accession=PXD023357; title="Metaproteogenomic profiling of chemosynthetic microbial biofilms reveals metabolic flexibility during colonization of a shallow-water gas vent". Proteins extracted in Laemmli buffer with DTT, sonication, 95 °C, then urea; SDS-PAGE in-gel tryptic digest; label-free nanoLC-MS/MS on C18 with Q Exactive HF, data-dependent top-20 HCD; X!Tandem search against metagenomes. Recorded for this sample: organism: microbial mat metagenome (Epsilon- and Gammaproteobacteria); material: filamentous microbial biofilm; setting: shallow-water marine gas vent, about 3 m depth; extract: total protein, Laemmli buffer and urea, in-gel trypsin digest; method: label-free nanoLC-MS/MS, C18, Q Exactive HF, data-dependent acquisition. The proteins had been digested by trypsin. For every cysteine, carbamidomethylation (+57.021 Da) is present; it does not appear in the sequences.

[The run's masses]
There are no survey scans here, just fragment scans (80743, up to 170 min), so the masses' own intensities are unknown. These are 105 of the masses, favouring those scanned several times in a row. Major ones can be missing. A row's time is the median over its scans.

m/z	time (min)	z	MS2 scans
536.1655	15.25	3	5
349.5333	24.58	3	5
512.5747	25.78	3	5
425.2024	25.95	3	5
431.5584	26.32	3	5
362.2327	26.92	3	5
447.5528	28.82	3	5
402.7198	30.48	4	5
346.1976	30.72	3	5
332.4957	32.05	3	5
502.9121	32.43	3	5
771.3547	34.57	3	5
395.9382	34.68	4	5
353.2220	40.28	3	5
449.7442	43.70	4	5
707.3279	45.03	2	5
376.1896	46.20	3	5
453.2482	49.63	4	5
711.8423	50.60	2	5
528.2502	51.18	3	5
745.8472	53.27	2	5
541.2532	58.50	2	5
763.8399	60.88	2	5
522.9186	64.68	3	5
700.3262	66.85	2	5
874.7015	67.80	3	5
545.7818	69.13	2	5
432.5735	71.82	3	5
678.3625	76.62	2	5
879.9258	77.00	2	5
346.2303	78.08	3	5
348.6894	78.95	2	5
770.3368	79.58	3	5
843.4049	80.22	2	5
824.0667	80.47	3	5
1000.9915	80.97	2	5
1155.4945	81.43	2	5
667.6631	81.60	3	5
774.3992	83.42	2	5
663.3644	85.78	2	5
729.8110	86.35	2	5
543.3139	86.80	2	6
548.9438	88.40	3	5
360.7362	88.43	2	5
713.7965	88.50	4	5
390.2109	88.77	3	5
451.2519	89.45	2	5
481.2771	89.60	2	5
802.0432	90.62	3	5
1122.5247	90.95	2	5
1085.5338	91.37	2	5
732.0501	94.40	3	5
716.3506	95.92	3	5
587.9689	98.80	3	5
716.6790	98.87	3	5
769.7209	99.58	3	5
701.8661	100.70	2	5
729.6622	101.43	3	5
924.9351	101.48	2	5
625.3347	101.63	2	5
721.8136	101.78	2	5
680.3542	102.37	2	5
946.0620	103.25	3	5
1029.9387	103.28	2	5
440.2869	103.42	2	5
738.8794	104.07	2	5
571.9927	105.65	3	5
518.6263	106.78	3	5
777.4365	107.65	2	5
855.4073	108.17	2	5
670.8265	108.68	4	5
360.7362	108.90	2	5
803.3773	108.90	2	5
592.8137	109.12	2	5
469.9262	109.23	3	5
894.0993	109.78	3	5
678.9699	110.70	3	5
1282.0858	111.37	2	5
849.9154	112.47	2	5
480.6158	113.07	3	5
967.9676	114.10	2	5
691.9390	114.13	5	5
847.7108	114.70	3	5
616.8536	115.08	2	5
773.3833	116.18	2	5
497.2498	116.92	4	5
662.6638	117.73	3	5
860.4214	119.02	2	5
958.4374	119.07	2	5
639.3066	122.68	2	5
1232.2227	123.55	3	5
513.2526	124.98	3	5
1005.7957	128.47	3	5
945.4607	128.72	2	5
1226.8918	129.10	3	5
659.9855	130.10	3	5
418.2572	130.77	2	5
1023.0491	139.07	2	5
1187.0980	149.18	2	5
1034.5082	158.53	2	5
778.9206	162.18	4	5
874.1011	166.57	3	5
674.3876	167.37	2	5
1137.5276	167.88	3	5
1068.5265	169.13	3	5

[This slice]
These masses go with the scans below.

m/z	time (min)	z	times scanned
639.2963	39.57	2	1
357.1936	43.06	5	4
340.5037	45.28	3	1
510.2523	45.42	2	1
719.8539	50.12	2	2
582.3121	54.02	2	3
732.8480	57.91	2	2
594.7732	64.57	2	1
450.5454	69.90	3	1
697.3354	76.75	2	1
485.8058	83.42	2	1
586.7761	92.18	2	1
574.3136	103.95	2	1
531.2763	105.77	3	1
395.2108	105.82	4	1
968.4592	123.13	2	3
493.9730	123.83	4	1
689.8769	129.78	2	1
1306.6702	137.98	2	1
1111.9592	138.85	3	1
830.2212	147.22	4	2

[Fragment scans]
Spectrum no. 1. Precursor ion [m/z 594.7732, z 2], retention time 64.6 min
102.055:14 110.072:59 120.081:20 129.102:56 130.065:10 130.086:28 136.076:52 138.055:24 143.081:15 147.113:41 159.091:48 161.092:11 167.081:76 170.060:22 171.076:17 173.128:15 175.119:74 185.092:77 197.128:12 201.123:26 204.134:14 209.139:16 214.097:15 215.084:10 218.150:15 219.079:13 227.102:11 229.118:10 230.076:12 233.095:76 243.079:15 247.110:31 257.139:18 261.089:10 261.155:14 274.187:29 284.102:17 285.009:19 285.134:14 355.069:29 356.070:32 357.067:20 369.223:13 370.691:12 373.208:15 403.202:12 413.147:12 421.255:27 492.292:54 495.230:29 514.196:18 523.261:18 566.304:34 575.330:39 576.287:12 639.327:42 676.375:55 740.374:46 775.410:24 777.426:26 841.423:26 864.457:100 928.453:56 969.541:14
Matched peaks:
- 175.119: y1 +R
- 274.187: y2 +V
- 421.255: y3 +F
- 492.292: y4 +A
- 639.327: y5 +M[+15.9949]
- 740.374: y6 +T
- 370.691: y6²⁺
- 841.423: y7 +T
- 928.453: y8 +S
- 261.089: b2 +EM
- 575.330: y5-CH4SO
- 676.375: y6-CH4SO
- 777.426: y7-CH4SO
- 864.457: y8-CH4SO
- 243.079: b2-H2O
- 102.055: a1
- 233.095: a2
- 120.081: imm(F)
Putative IDs:
1) EMSTTM[+15.9949]AFVR (confidence 99%)

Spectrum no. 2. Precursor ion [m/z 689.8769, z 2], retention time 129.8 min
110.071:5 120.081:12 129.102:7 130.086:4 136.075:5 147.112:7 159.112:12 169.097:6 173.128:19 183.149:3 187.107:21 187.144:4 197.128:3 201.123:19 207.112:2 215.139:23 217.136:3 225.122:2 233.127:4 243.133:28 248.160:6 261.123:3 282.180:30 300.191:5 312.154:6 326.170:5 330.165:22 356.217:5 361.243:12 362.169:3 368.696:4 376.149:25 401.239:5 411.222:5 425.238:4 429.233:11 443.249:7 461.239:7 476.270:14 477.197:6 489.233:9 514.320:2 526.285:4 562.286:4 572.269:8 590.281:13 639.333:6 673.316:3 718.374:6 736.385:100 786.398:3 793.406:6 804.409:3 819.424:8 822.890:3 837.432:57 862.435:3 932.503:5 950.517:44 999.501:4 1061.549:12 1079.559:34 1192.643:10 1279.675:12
Matched peaks:
- 147.112: y1 +K
- 248.160: y2 +T
- 361.243: y3 +L
- 476.270: y4 +D
- 639.333: y5 +Y
- 736.385: y6 +P
- 368.696: y6²⁺
- 837.432: y7 +T
- 950.517: y8 +L
- 1079.559: y9 +E
- 1279.675: y11 +TV
- 201.123: b2 +VT
- 300.191: b3 +V
- 429.233: b4 +E
- 129.102: y1-H2O
- 130.086: y1-NH3
- 718.374: y6-H2O
- 819.424: y7-H2O
- 932.503: y8-H2O
- 1061.549: y9-H2O
- 282.180: b3-H2O
- 411.222: b4-H2O
- 173.128: a2
- 401.239: a4
- 187.144: internal LT-CO
- 197.128: internal LT-H2O
- 215.139: internal LT
- 225.122: internal EL-H2O
- 233.127: internal PY-CO
- 243.133: internal EL
- 261.123: internal PY
- 312.154: internal TVE-H2O
- 330.165: internal TVE
- 362.169: internal TPY
- 376.149: internal PYD
- 443.249: internal TVEL
- 477.197: internal TPYD
- 489.233: internal PYDL
- 590.281: internal PYDLT
- 136.075: imm(Y)
Putative IDs:
1) VTVELTPYDLTK (confidence 99%)

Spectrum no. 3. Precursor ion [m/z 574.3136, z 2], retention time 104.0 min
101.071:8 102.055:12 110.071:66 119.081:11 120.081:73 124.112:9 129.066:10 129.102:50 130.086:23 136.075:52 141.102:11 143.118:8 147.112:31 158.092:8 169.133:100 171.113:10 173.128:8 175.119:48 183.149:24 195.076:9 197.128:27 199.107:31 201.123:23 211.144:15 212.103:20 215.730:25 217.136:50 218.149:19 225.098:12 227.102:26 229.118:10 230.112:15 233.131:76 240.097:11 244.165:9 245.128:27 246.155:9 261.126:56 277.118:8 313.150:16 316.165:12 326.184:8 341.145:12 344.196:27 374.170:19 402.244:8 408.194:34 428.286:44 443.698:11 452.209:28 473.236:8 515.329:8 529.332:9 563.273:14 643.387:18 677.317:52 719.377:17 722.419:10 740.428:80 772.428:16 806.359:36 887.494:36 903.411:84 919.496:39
Matched peaks:
- 147.112: y1 +K
- 218.149: y2 +A
- 428.286: y4 +PL
- 529.332: y5 +T
- 740.428: y7 +PN
- 887.494: y8 +F
- 261.126: b2 +M[+15.9949]L
- 408.194: b3 +F
- 129.102: y1-H2O
- 130.086: y1-NH3
- 201.123: y2-NH3
- 722.419: y7-H2O
- 197.128: b2-CH4SO
- 344.196: b3-CH4SO
- 233.131: a2
- 313.150: internal PNT
- 120.081: imm(F)
Putative IDs:
1) M[+15.9949]LFPNTPLAK (confidence 99%)

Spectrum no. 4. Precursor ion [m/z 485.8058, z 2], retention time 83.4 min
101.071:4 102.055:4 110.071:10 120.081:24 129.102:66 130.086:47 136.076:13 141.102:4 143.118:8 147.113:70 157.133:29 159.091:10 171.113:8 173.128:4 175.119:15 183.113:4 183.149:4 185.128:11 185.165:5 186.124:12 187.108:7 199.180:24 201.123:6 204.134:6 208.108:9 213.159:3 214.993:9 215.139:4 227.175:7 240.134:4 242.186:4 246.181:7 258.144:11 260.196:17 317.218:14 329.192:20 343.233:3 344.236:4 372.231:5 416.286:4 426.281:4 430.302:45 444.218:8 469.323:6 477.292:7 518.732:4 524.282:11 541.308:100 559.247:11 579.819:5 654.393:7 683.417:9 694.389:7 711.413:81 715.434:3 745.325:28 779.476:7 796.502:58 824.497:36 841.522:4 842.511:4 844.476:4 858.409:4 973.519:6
Matched peaks:
- 147.113: y1 +K
- 260.196: y2 +L
- 317.218: y3 +G
- 430.302: y4 +L
- 426.281: b4
- 541.308: b5 +D
- 654.393: b6 +L
- 711.413: b7 +G
- 824.497: b8 +L
- 129.102: y1-H2O
- 130.086: y1-NH3
- 242.186: y2-H2O
- 524.282: b5-NH3
- 694.389: b7-NH3
- 683.417: a7
- 796.502: a8
- 477.292: prec-NH3²⁺
- 143.118: internal LG-CO
- 171.113: internal LG
Putative IDs:
1) RLGVDLGLK (confidence 98%)

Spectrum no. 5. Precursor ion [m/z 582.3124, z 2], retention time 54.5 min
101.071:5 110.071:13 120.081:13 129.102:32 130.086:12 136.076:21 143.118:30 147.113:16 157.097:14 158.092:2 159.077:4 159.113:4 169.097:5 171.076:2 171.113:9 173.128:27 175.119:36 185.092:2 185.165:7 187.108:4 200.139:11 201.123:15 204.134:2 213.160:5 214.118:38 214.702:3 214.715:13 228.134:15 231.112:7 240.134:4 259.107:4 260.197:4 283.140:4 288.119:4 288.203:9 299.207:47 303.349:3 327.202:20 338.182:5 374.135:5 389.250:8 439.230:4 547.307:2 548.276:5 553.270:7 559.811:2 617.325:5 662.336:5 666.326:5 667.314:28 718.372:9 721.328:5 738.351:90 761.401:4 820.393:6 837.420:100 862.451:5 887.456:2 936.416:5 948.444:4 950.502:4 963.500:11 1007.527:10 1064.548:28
Matched peaks:
- 175.119: y1 +R
- 338.182: y2 +Y
- 439.230: y3 +T
- 553.270: y4 +N
- 667.314: y5 +N
- 738.351: y6 +A
- 837.420: y7 +V
- 950.502: y8 +I
- 1007.527: y9 +G
- 1064.548: y10 +G
- 157.097: b2 +VG
- 214.118: b3 +G
- 327.202: b4 +I
- 158.092: y1-NH3
- 721.328: y6-NH3
- 820.393: y7-NH3
- 129.102: a2
- 299.207: a4
- 143.118: internal GI-CO
- 171.113: internal GI
- 185.165: internal IV-CO
- 213.160: internal IV
- 228.134: internal GGI
- 136.076: imm(Y)
Putative IDs:
1) VGGIVANNTYR (confidence 99%)

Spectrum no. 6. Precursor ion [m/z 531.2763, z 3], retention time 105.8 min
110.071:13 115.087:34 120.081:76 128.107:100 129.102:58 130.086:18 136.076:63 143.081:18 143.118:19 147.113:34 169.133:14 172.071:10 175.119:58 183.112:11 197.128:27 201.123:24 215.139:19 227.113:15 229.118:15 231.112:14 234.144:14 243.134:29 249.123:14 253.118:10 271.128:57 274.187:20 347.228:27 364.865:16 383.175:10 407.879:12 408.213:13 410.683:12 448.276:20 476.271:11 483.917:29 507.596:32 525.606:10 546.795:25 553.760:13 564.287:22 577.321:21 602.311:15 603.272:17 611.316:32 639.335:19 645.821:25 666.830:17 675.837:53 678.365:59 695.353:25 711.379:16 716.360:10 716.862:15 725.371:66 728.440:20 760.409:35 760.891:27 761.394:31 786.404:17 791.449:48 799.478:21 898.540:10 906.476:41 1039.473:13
Matched peaks:
- 175.119: y1 +R
- 274.187: y2 +V
- 728.440: y8
- 799.478: y9 +A
- 898.540: y10 +V
- 611.316: y13²⁺ +E[+37.9469]GV
- 675.837: y14²⁺ +E
- 725.371: y15²⁺ +V
- 483.917: y15³⁺
- 760.891: y16²⁺ +A
- 507.596: y16³⁺
- 143.081: b2 +AA
- 602.311: y13-H2O²⁺
- 666.830: y14-H2O²⁺
- 716.360: y15-H2O²⁺
- 716.862: y15-NH3²⁺
- 115.087: a2
- 172.071: internal GGG
- 761.394: y16²⁺ 13C
Putative IDs:
1) AAVEEGVVAGGGVALVR + a calcium ion in place of two protons (+37.947 Da) (site open) (confidence 90%)

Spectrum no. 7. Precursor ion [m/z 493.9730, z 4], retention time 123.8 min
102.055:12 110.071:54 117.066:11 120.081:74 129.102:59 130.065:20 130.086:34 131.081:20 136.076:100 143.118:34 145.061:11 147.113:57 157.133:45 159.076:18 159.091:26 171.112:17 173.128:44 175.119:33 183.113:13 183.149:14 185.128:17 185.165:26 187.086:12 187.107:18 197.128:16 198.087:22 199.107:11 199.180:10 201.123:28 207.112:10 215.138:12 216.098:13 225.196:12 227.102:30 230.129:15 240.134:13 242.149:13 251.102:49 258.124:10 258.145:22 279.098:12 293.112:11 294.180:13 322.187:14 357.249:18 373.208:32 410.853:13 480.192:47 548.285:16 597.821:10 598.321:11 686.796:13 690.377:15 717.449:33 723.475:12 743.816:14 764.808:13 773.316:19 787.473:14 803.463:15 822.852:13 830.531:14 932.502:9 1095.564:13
Matched peaks:
- 147.113: y1 +K
- 373.208: y3 +PE
- 187.107: y3²⁺
- 773.316: y12²⁺
- 822.852: y13²⁺ +V
- 145.061: b2 +GS
- 216.098: b3 +A
- 129.102: y1-H2O
- 130.086: y1-NH3
- 258.145: y2-H2O
- 764.808: y12-NH3²⁺
- 198.087: b3-H2O
- 117.066: a2
- 102.055: imm(E)
- 136.076: imm(Y)
- 159.091: imm(W)
Putative IDs:
1) GSALVTNYDIWNNNPEK + a calcium ion in place of two protons (+37.947 Da) (site open) (confidence 40%)
2) something unlisted (confidence 60%)

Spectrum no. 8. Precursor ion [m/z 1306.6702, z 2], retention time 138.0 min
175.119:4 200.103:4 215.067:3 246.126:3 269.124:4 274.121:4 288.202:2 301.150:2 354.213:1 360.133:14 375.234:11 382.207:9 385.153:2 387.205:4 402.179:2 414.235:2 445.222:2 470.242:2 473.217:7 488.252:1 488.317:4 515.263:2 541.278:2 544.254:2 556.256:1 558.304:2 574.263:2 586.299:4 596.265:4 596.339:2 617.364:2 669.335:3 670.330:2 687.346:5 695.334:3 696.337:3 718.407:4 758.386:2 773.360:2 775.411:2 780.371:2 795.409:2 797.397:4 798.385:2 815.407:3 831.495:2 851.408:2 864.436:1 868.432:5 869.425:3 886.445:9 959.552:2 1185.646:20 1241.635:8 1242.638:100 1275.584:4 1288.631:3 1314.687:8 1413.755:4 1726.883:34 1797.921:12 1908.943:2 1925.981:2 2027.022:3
Matched peaks:
- 175.119: y1 +R
- 288.202: y2 +L
- 375.234: y3 +S
- 488.317: y4 +L
- 617.364: y5 +E
- 718.407: y6 +T
- 831.495: y7 +L
- 959.552: y8 +Q
- 1185.646: y10 +PE
- 1314.687: y11 +E
- 1413.755: y12 +V
- 1726.883: y15 +PSE
- 1797.921: y16 +A
- 1925.981: y17 +Q
- 2027.022: y18 +T
- 200.103: b2 +AQ
- 360.133: b3 +C
- 473.217: b4 +I
- 586.299: b5 +L
- 687.346: b6 +T
- 815.407: b7 +Q
- 886.445: b8 +A
- 1908.943: y17-NH3
- 669.335: b6-H2O
- 797.397: b7-H2O
- 798.385: b7-NH3
- 868.432: b8-H2O
- 869.425: b8-NH3
- 445.222: a4
- 558.304: a5
- 246.126: internal CI-CO
- 274.121: internal CI
- 301.150: internal TQA
- 387.205: internal CIL
- 402.179: internal QCI
- 414.235: internal LTQA
- 488.252: internal CILT
- 515.263: internal QCIL
Putative IDs:
1) AQCILTQAPSEVEPEQLTELSLR (confidence 99%)

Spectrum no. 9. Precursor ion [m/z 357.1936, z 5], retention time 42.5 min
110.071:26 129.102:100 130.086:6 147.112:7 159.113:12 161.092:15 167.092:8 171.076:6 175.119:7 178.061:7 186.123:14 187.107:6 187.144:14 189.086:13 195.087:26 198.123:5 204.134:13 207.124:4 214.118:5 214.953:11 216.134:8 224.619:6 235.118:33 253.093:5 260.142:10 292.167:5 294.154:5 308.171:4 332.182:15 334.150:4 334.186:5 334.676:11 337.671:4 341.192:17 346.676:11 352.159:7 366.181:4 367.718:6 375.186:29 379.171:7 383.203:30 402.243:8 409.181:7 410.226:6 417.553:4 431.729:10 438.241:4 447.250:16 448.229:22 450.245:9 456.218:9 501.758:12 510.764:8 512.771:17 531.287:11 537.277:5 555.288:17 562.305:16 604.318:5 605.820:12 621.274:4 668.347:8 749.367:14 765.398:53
Matched peaks:
- 147.112: y1 +K
- 204.134: y2 +G
- 341.192: y3 +H
- 456.218: y4 +D
- 555.288: y5 +V
- 346.676: y6²⁺ +H
- 749.367: y7 +G
- 375.186: y7²⁺
- 431.729: y8²⁺ +I
- 510.764: y10²⁺ +GT
- 216.134: b2 +SK
- 450.245: b4 +PH
- 332.182: b6²⁺ +VN
- 410.226: b8²⁺ +VG
- 129.102: y1-H2O
- 130.086: y1-NH3
- 186.123: y2-H2O
- 187.107: y2-NH3
- 537.277: y5-H2O
- 337.671: y6-H2O²⁺
- 366.181: y7-H2O²⁺
- 501.758: y10-H2O²⁺
- 198.123: b2-H2O
- 605.820: b12-NH3²⁺
- 294.154: internal GHV
- 308.171: internal IGH
- 334.186: internal PHV
- 352.159: internal HVD
- 409.181: internal GHVD
- 448.229: internal PHVN
- 604.318: internal PHVNVG
- 110.071: imm(H)
Putative IDs:
1) SKPHVNVGTIGHVDHGK (confidence 99%)

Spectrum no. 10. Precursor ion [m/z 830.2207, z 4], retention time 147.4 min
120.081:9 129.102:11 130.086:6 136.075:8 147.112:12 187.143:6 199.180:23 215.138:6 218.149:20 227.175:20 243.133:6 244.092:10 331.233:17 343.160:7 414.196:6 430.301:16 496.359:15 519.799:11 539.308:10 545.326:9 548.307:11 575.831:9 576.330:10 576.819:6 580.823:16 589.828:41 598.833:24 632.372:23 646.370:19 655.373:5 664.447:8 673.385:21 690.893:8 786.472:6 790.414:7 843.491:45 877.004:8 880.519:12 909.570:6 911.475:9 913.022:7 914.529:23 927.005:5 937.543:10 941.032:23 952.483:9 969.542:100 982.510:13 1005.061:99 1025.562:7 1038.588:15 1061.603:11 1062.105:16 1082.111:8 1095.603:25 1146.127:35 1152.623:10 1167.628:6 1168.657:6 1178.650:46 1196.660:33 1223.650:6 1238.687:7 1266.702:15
Matched peaks:
- 147.112: y1 +K
- 218.149: y2 +A
- 331.233: y3 +I
- 430.301: y4 +V
- 545.326: y5 +D
- 673.385: y6 +Q
- 786.472: y7 +I
- 843.491: y8 +G
- 914.529: y9 +A
- 877.004: y16²⁺
- 941.032: y18²⁺ +GA
- 969.542: y19²⁺ +G
- 1005.061: y20²⁺ +A
- 1061.603: y21²⁺ +I
- 227.175: b2 +II
- 496.359: b4 +LR
- 664.447: b6 +PA
- 880.519: b8 +SE
- 937.543: b9 +G
- 1038.588: b10 +T
- 519.799: b10²⁺
- 1095.603: b11 +G
- 548.307: b11²⁺
- 1196.660: b12 +T
- 598.833: b12²⁺
- 655.373: b13²⁺ +I
- 690.893: b14²⁺ +A
- 927.005: b19²⁺
- 1146.127: b23²⁺
- 1266.702: b26²⁺ +LAG
- 129.102: y1-H2O
- 130.086: y1-NH3
- 539.308: b11-H2O²⁺
- 1178.650: b12-H2O
- 589.828: b12-H2O²⁺
- 646.370: b13-H2O²⁺
- 199.180: a2
- 1168.657: a12
- 187.143: internal TI-CO
- 215.138: internal TI
- 243.133: internal LE
- 244.092: internal QD
- 343.160: internal QDV
- 414.196: internal GIQD
- 1062.105: y21²⁺ 13C
Putative IDs:
1) IILRPASEGTGTIAGGAMRPVLELAGIQDVIAK (confidence 99%)

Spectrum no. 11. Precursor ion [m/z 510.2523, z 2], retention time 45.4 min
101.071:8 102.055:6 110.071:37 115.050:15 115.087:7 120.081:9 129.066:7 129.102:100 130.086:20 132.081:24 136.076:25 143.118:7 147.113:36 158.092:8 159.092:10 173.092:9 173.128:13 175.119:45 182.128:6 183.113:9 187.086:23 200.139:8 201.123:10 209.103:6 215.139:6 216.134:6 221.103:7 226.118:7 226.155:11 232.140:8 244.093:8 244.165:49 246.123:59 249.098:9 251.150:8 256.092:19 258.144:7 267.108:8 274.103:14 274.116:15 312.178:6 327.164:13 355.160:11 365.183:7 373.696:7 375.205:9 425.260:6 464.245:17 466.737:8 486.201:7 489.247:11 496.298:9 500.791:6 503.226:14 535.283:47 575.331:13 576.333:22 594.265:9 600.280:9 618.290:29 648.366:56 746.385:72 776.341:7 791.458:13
Matched peaks:
- 147.113: y1 +K
- 244.165: y2 +P
- 375.205: y3 +M
- 489.247: y4 +N
- 618.290: y5 +E
- 746.385: y6 +K
- 373.696: y6²⁺
- 466.737: y7²⁺ +W
- 274.116: b2 +SW
- 776.341: b6
- 129.102: y1-H2O
- 130.086: y1-NH3
- 226.155: y2-H2O
- 600.280: y5-H2O
- 365.183: y6-NH3²⁺
- 246.123: a2
- 503.226: internal KENM
- 102.055: imm(E)
- 159.092: imm(W)
Putative IDs:
1) SWKENMPK (confidence 99%)

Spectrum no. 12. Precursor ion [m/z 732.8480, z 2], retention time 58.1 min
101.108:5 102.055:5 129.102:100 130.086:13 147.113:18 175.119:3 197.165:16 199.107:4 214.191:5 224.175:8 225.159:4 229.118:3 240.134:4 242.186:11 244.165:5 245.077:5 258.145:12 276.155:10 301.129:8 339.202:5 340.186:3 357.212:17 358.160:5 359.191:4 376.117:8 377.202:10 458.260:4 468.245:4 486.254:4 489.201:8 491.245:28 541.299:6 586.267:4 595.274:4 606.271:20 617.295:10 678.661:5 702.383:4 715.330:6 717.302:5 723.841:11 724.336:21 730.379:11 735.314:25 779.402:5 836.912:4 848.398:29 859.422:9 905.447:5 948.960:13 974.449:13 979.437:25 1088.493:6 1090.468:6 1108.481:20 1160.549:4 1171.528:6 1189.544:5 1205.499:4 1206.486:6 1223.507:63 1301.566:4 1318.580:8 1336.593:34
Matched peaks:
- 147.113: y1 +K
- 276.155: y2 +E
- 377.202: y3 +T
- 491.245: y4 +N
- 606.271: y5 +D
- 735.314: y6 +E
- 848.398: y7 +L
- 979.437: y8 +M
- 1108.481: y9 +E
- 1223.507: y10 +D
- 1336.593: y11 +L
- 242.186: b2 +KL
- 357.212: b3 +D
- 486.254: b4 +E
- 617.295: b5 +M
- 730.379: b6 +L
- 859.422: b7 +E
- 974.449: b8 +D
- 1088.493: b9 +N
- 1189.544: b10 +T
- 595.274: b10²⁺
- 1318.580: b11 +E
- 129.102: y1-H2O
- 130.086: y1-NH3
- 258.145: y2-H2O
- 359.191: y3-H2O
- 717.302: y6-H2O
- 1090.468: y9-H2O
- 1205.499: y10-H2O
- 1206.486: y10-NH3
- 224.175: b2-H2O
- 225.159: b2-NH3
- 339.202: b3-H2O
- 340.186: b3-NH3
- 468.245: b4-H2O
- 1171.528: b10-H2O
- 586.267: b10-H2O²⁺
- 1301.566: b11-NH3
- 101.108: a1
- 214.191: a2
- 458.260: a4
- 702.383: a6
- 723.841: prec-H2O²⁺
- 724.336: prec-NH3²⁺
- 229.118: internal LD
- 245.077: internal DE
- 358.160: internal LDE
- 376.117: internal DEM
- 489.201: internal LDEM
- 102.055: imm(E)
Putative IDs:
1) KLDEMLEDNTEK (confidence 99%)

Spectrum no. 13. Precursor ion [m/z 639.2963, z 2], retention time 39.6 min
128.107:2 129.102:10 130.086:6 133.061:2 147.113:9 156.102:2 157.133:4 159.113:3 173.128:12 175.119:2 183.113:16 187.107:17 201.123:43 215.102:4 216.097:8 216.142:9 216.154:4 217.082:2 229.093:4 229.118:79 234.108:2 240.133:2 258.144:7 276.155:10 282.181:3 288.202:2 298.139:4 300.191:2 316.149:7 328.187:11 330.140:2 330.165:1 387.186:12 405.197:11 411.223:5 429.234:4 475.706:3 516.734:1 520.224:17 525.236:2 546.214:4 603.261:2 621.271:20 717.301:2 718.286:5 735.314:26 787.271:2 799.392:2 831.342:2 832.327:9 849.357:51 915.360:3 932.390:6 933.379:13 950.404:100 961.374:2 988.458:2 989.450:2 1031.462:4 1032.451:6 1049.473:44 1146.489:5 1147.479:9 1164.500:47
Matched peaks:
- 147.113: y1 +K
- 276.155: y2 +E
- 405.197: y3 +E
- 520.224: y4 +D
- 621.271: y5 +T
- 735.314: y6 +N
- 849.357: y7 +N
- 950.404: y8 +T
- 475.706: y8²⁺
- 1049.473: y9 +V
- 525.236: y9²⁺
- 1164.500: y10 +D
- 229.118: b2 +ID
- 328.187: b3 +V
- 429.234: b4 +T
- 129.102: y1-H2O
- 130.086: y1-NH3
- 258.144: y2-H2O
- 387.186: y3-H2O
- 603.261: y5-H2O
- 717.301: y6-H2O
- 718.286: y6-NH3
- 831.342: y7-H2O
- 832.327: y7-NH3
- 932.390: y8-H2O
- 933.379: y8-NH3
- 1031.462: y9-H2O
- 1032.451: y9-NH3
- 1146.489: y10-H2O
- 1147.479: y10-NH3
- 411.223: b4-H2O
- 201.123: a2
- 300.191: a3
- 187.107: internal DV-CO
- 215.102: internal DV
- 216.097: internal TN
- 217.082: internal TD
- 229.093: internal NN
- 298.139: internal DVT-H2O
- 316.149: internal DVT
- 330.140: internal TNN
Putative IDs:
1) IDVTNNTDEEK (confidence 99%)

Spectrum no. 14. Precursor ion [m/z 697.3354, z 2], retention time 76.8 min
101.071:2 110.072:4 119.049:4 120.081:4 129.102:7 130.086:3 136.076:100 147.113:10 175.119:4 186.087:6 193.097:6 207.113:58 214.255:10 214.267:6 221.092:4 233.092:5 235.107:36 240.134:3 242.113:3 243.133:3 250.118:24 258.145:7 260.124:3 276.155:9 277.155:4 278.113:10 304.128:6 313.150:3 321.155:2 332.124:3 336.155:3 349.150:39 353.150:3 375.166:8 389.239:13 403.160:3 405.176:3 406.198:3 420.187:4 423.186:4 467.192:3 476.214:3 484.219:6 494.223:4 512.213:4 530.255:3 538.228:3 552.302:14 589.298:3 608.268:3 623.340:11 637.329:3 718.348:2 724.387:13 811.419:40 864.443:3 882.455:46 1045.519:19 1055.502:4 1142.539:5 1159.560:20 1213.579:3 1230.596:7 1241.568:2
Matched peaks: none
Putative IDs: unassigned

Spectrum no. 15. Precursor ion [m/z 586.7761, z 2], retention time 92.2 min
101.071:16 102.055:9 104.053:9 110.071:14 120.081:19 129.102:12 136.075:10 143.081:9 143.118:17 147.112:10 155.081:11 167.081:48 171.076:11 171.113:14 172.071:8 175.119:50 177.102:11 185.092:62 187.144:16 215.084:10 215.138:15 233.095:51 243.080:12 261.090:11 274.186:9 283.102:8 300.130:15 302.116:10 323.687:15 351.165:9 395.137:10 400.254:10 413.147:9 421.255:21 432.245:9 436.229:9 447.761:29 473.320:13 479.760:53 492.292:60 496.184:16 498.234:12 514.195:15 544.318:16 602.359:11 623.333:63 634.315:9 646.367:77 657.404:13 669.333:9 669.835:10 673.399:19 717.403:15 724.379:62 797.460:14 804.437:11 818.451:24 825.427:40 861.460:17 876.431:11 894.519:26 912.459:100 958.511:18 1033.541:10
Against scan 1, the neutral mass is about 15.99 Da lighter. The peaks in common include scan 1's b2, y1, y2, y3 and y4. Shifted by that mass: scan 1's y5 to 623.333, y6 to 724.379, y7 to 825.427, y8 to 912.459.
Matched peaks:
- 175.119: y1 +R
- 274.186: y2 +V
- 421.255: y3 +F
- 492.292: y4 +A
- 623.333: y5 +M
- 724.379: y6 +T
- 825.427: y7 +T
- 912.459: y8 +S
- 261.090: b2 +EM
- 243.080: b2-H2O
- 102.055: a1
- 233.095: a2
- 104.053: imm(M)
- 120.081: imm(F)
Putative IDs:
1) EMSTTMAFVR (confidence 99%)
Probable second peptide in the scan: EAPREQHFITGAQAMAEAVKR (4+), giving y4 473.320, y5 602.359, y6 673.399, y7 804.437

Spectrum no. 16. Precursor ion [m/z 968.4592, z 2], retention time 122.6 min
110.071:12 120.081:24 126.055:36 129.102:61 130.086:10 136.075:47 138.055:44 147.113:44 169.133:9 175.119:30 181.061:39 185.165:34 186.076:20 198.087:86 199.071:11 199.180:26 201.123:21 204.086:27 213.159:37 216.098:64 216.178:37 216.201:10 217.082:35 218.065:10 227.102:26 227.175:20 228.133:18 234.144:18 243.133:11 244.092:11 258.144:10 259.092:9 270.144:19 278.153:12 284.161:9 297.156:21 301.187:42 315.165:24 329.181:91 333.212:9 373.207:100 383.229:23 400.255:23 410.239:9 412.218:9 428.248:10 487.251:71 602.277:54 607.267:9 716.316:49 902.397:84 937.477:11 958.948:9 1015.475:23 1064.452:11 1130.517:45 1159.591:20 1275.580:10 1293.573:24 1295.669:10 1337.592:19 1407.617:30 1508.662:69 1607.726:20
Matched peaks:
- 147.113: y1 +K
- 373.207: y3 +PE
- 487.251: y4 +N
- 602.277: y5 +N[+0.9840]
- 716.316: y6 +N
- 902.397: y7 +W
- 1015.475: y8 +I
- 1130.517: y9 +D
- 1293.573: y10 +Y
- 1407.617: y11 +N
- 1508.662: y12 +T
- 1607.726: y13 +V
- 216.098: b3 +GSA
- 329.181: b4 +L
- 428.248: b5 +V
- 129.102: y1-H2O
- 130.086: y1-NH3
- 258.144: y2-H2O
- 198.087: b3-H2O
- 410.239: b5-H2O
- 301.187: a4
- 400.255: a5
- 185.165: internal LV-CO
- 201.123: internal VT
- 213.159: internal LV
- 227.102: internal PE
- 297.156: internal VTN-H2O
- 315.165: internal VTN
- 136.075: imm(Y)
Putative IDs:
1) GSALVTNYDIWNN[+0.9840]NPEK (confidence 95%)

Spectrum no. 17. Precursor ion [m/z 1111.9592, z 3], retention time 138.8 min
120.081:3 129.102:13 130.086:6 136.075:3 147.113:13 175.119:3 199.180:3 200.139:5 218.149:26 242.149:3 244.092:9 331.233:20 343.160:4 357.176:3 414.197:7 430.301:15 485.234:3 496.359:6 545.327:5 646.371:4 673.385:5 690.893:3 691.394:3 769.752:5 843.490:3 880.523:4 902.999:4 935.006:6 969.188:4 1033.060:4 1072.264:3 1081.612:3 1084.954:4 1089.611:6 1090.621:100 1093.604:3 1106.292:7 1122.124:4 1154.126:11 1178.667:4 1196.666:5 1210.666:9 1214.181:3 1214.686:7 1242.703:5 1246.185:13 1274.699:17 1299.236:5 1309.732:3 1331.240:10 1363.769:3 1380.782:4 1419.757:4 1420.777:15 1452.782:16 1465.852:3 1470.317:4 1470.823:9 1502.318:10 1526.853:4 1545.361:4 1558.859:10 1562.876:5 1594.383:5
Against scan 10, the neutral mass is about 16.00 Da heavier. Shared peaks include scan 10's b14²⁺, y1, y2, y3, y4, y5, y6 and y8. Shifted by that mass, divided by the ion's charge: that scan's b19²⁺ to 935.006, b23²⁺ to 1154.126, b26²⁺ to 1274.699.
Matched peaks:
- 147.113: y1 +K
- 218.149: y2 +A
- 331.233: y3 +I
- 430.301: y4 +V
- 545.327: y5 +D
- 673.385: y6 +Q
- 843.490: y8 +GI
- 1465.852: y14
- 1419.757: y29²⁺
- 496.359: b4
- 880.523: b8
- 1196.666: b12
- 1309.732: b13 +I
- 1380.782: b14 +A
- 690.893: b14²⁺
- 935.006: b19²⁺
- 1033.060: b21²⁺ +PV
- 1089.611: b22²⁺ +L
- 1154.126: b23²⁺ +E
- 1210.666: b24²⁺ +L
- 1246.185: b25²⁺ +A
- 1274.699: b26²⁺ +G
- 1331.240: b27²⁺ +I
- 1452.782: b29²⁺ +QD
- 1502.318: b30²⁺ +V
- 1558.859: b31²⁺ +I
- 1594.383: b32²⁺ +A
- 129.102: y1-H2O
- 130.086: y1-NH3
- 200.139: y2-H2O
- 646.371: b13-H2O²⁺
- 1420.777: b15-NH3
- 199.180: a2
- 1090.621: prec-CH4SO³⁺
- 242.149: internal IQ
- 244.092: internal QD
- 343.160: internal QDV
- 357.176: internal IQD
- 414.197: internal GIQD
- 691.394: b14²⁺ 13C
Putative IDs:
1) IILRPASEGTGTIAGGAM[+15.9949]RPVLELAGIQDVIAK (confidence 99%)

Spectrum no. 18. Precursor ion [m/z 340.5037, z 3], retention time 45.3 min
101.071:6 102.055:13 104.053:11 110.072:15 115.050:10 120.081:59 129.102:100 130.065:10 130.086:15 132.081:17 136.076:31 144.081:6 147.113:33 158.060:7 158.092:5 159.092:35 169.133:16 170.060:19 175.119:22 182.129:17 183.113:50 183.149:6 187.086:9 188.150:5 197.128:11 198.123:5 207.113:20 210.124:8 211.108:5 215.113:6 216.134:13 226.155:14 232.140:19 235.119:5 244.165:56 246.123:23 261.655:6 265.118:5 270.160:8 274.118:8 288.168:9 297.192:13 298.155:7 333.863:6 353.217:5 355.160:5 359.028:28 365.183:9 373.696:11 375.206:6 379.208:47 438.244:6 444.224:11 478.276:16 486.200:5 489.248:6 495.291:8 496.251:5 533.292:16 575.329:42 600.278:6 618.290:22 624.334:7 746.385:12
The same neutral mass as scan 11, in a different charge state and at about the same time. Recurring here: that scan's b2, y1, y2, y3, y4, y5, y6 and y6²⁺.
Matched peaks:
- 147.113: y1 +K
- 244.165: y2 +P
- 375.206: y3 +M
- 489.248: y4 +N
- 618.290: y5 +E
- 746.385: y6 +K
- 373.696: y6²⁺
- 274.118: b2 +SW
- 129.102: y1-H2O
- 130.086: y1-NH3
- 226.155: y2-H2O
- 600.278: y5-H2O
- 365.183: y6-NH3²⁺
- 246.123: a2
- 444.224: internal WKE
- 102.055: imm(E)
- 104.053: imm(M)
- 159.092: imm(W)
Putative IDs:
1) SWKENMPK (confidence 99%)

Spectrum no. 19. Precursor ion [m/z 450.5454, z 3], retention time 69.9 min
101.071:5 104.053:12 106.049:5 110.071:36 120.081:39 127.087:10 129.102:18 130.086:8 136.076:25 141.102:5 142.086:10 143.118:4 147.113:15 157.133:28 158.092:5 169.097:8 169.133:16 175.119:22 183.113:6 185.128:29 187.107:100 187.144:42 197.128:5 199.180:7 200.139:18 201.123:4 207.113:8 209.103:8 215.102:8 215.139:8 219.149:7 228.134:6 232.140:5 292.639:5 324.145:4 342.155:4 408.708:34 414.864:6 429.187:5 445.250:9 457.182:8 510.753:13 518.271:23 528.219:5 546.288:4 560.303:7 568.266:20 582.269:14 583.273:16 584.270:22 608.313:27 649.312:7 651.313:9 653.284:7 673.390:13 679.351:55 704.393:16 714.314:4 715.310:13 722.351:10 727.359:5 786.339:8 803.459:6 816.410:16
Matched peaks:
- 175.119: y1 +R
- 232.140: y2 +G
- 445.250: y4 +NV
- 608.313: y5 +Y
- 679.351: y6 +A
- 816.410: y7 +H
- 408.708: y7²⁺
- 510.753: y9²⁺ +GF
- 568.266: y10²⁺ +D
- 215.102: b2 +DV
- 158.092: y1-NH3
- 187.107: a2
- 209.103: internal HA
- 342.155: internal GFH
- 457.182: internal DGFH
- 110.071: imm(H)
- 120.081: imm(F)
- 136.076: imm(Y)
Putative IDs:
1) DVDGFHAYNVGR (confidence 99%)

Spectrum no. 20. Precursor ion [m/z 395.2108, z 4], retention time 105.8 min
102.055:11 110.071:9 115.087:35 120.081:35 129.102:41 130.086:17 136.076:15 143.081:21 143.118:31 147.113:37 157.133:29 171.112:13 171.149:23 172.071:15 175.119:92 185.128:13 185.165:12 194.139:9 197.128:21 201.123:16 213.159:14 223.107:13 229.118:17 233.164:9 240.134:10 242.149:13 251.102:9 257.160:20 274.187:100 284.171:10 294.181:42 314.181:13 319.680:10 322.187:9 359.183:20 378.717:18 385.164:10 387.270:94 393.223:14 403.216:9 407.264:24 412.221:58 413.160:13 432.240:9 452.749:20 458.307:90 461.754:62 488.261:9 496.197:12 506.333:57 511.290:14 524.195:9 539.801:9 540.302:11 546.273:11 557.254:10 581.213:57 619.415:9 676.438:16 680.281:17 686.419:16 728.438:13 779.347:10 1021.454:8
Relative to scan 6, this peptide measures about 13.99 Da lighter. Recurring here: scan 6's b2, y1, y2 and y8.
Matched peaks:
- 175.119: y1 +R
- 274.187: y2 +V
- 387.270: y3 +L
- 194.139: y3²⁺
- 458.307: y4 +A
- 728.438: y8
- 143.081: b2 +AA
- 242.149: b3 +V
- 524.195: b5 +EE[+23.9581]
- 581.213: b6 +G
- 680.281: b7 +V
- 779.347: b8 +V
- 1021.454: b12
- 257.160: y2-NH3
- 115.087: a2
- 496.197: a5
- 172.071: internal GGG
- 102.055: imm(E)
Putative IDs:
1) AAVEEGVVAGGGVALVR and an aluminium ion in place of three protons (+23.958 Da), position not fixed by the fragments (confidence 90%)

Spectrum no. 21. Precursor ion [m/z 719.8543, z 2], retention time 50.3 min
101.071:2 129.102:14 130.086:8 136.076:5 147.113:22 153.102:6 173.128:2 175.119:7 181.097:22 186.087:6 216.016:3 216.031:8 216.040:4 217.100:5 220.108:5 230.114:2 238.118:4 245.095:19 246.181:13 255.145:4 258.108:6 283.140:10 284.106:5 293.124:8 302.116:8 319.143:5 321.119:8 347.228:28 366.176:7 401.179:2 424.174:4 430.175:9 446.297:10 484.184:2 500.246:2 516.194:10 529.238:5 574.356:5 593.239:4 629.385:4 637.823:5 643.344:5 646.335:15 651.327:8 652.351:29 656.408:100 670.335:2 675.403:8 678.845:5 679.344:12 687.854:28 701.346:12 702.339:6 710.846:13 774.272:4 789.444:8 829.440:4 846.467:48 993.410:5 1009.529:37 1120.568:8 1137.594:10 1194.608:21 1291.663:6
Matched peaks:
- 147.113: y1 +K
- 246.181: y2 +V
- 347.228: y3 +T
- 446.297: y4 +V
- 574.356: y5 +Q
- 675.403: y6 +T
- 789.444: y7 +N
- 846.467: y8 +G
- 1009.529: y9 +Y
- 1137.594: y10 +Q
- 1194.608: y11 +G
- 1291.663: y12 +P
- 646.335: y12²⁺
- 245.095: b2 +M[+15.9949]P
- 302.116: b3 +G
- 430.175: b4 +Q
- 593.239: b5 +Y
- 993.410: b9
- 129.102: y1-H2O
- 130.086: y1-NH3
- 829.440: y8-NH3
- 1120.568: y10-NH3
- 637.823: y12-NH3²⁺
- 181.097: b2-CH4SO
- 238.118: b3-CH4SO
- 284.106: b3-H2O
- 366.176: b4-CH4SO
- 529.238: b5-CH4SO
- 217.100: a2
- 687.854: prec-CH4SO²⁺
- 710.846: prec-H2O²⁺
- 186.087: internal GQ
- 230.114: internal TQ
- 283.140: internal PGQ
- 401.179: internal GNTQ
- 101.071: imm(Q)
- 136.076: imm(Y)
Putative IDs:
1) M[+15.9949]PGQYGNTQVTVK (confidence 99%)

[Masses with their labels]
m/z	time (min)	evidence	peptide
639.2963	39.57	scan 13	IDVTNNTDEEK
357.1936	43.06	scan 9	SKPHVNVGTIGHVDHGK
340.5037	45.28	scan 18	SWKENMPK
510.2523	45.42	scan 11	SWKENMPK
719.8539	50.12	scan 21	M[+15.9949]PGQYGNTQVTVK
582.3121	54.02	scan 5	VGGIVANNTYR
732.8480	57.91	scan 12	KLDEMLEDNTEK
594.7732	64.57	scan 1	EMSTTM[+15.9949]AFVR
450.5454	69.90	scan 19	DVDGFHAYNVGR
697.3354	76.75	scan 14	not assigned
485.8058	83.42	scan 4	RLGVDLGLK
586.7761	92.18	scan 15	EMSTTMAFVR
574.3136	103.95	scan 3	M[+15.9949]LFPNTPLAK
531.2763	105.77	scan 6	AAVEEGVVAGGGVALVR, carrying a calcium ion in place of two protons (+37.947 Da) at an undetermined site
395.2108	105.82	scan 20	AAVEEGVVAGGGVALVR, carrying an aluminium ion in place of three protons (+23.958 Da) at an undetermined site
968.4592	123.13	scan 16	GSALVTNYDIWNN[+0.9840]NPEK
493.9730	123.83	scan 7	GSALVTNYDIWNNNPEK plus a calcium ion in place of two protons (+37.947 Da), site not determined (only a guess)
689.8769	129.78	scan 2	VTVELTPYDLTK
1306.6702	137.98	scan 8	AQCILTQAPSEVEPEQLTELSLR
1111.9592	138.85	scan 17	IILRPASEGTGTIAGGAM[+15.9949]RPVLELAGIQDVIAK
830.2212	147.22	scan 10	IILRPASEGTGTIAGGAMRPVLELAGIQDVIAK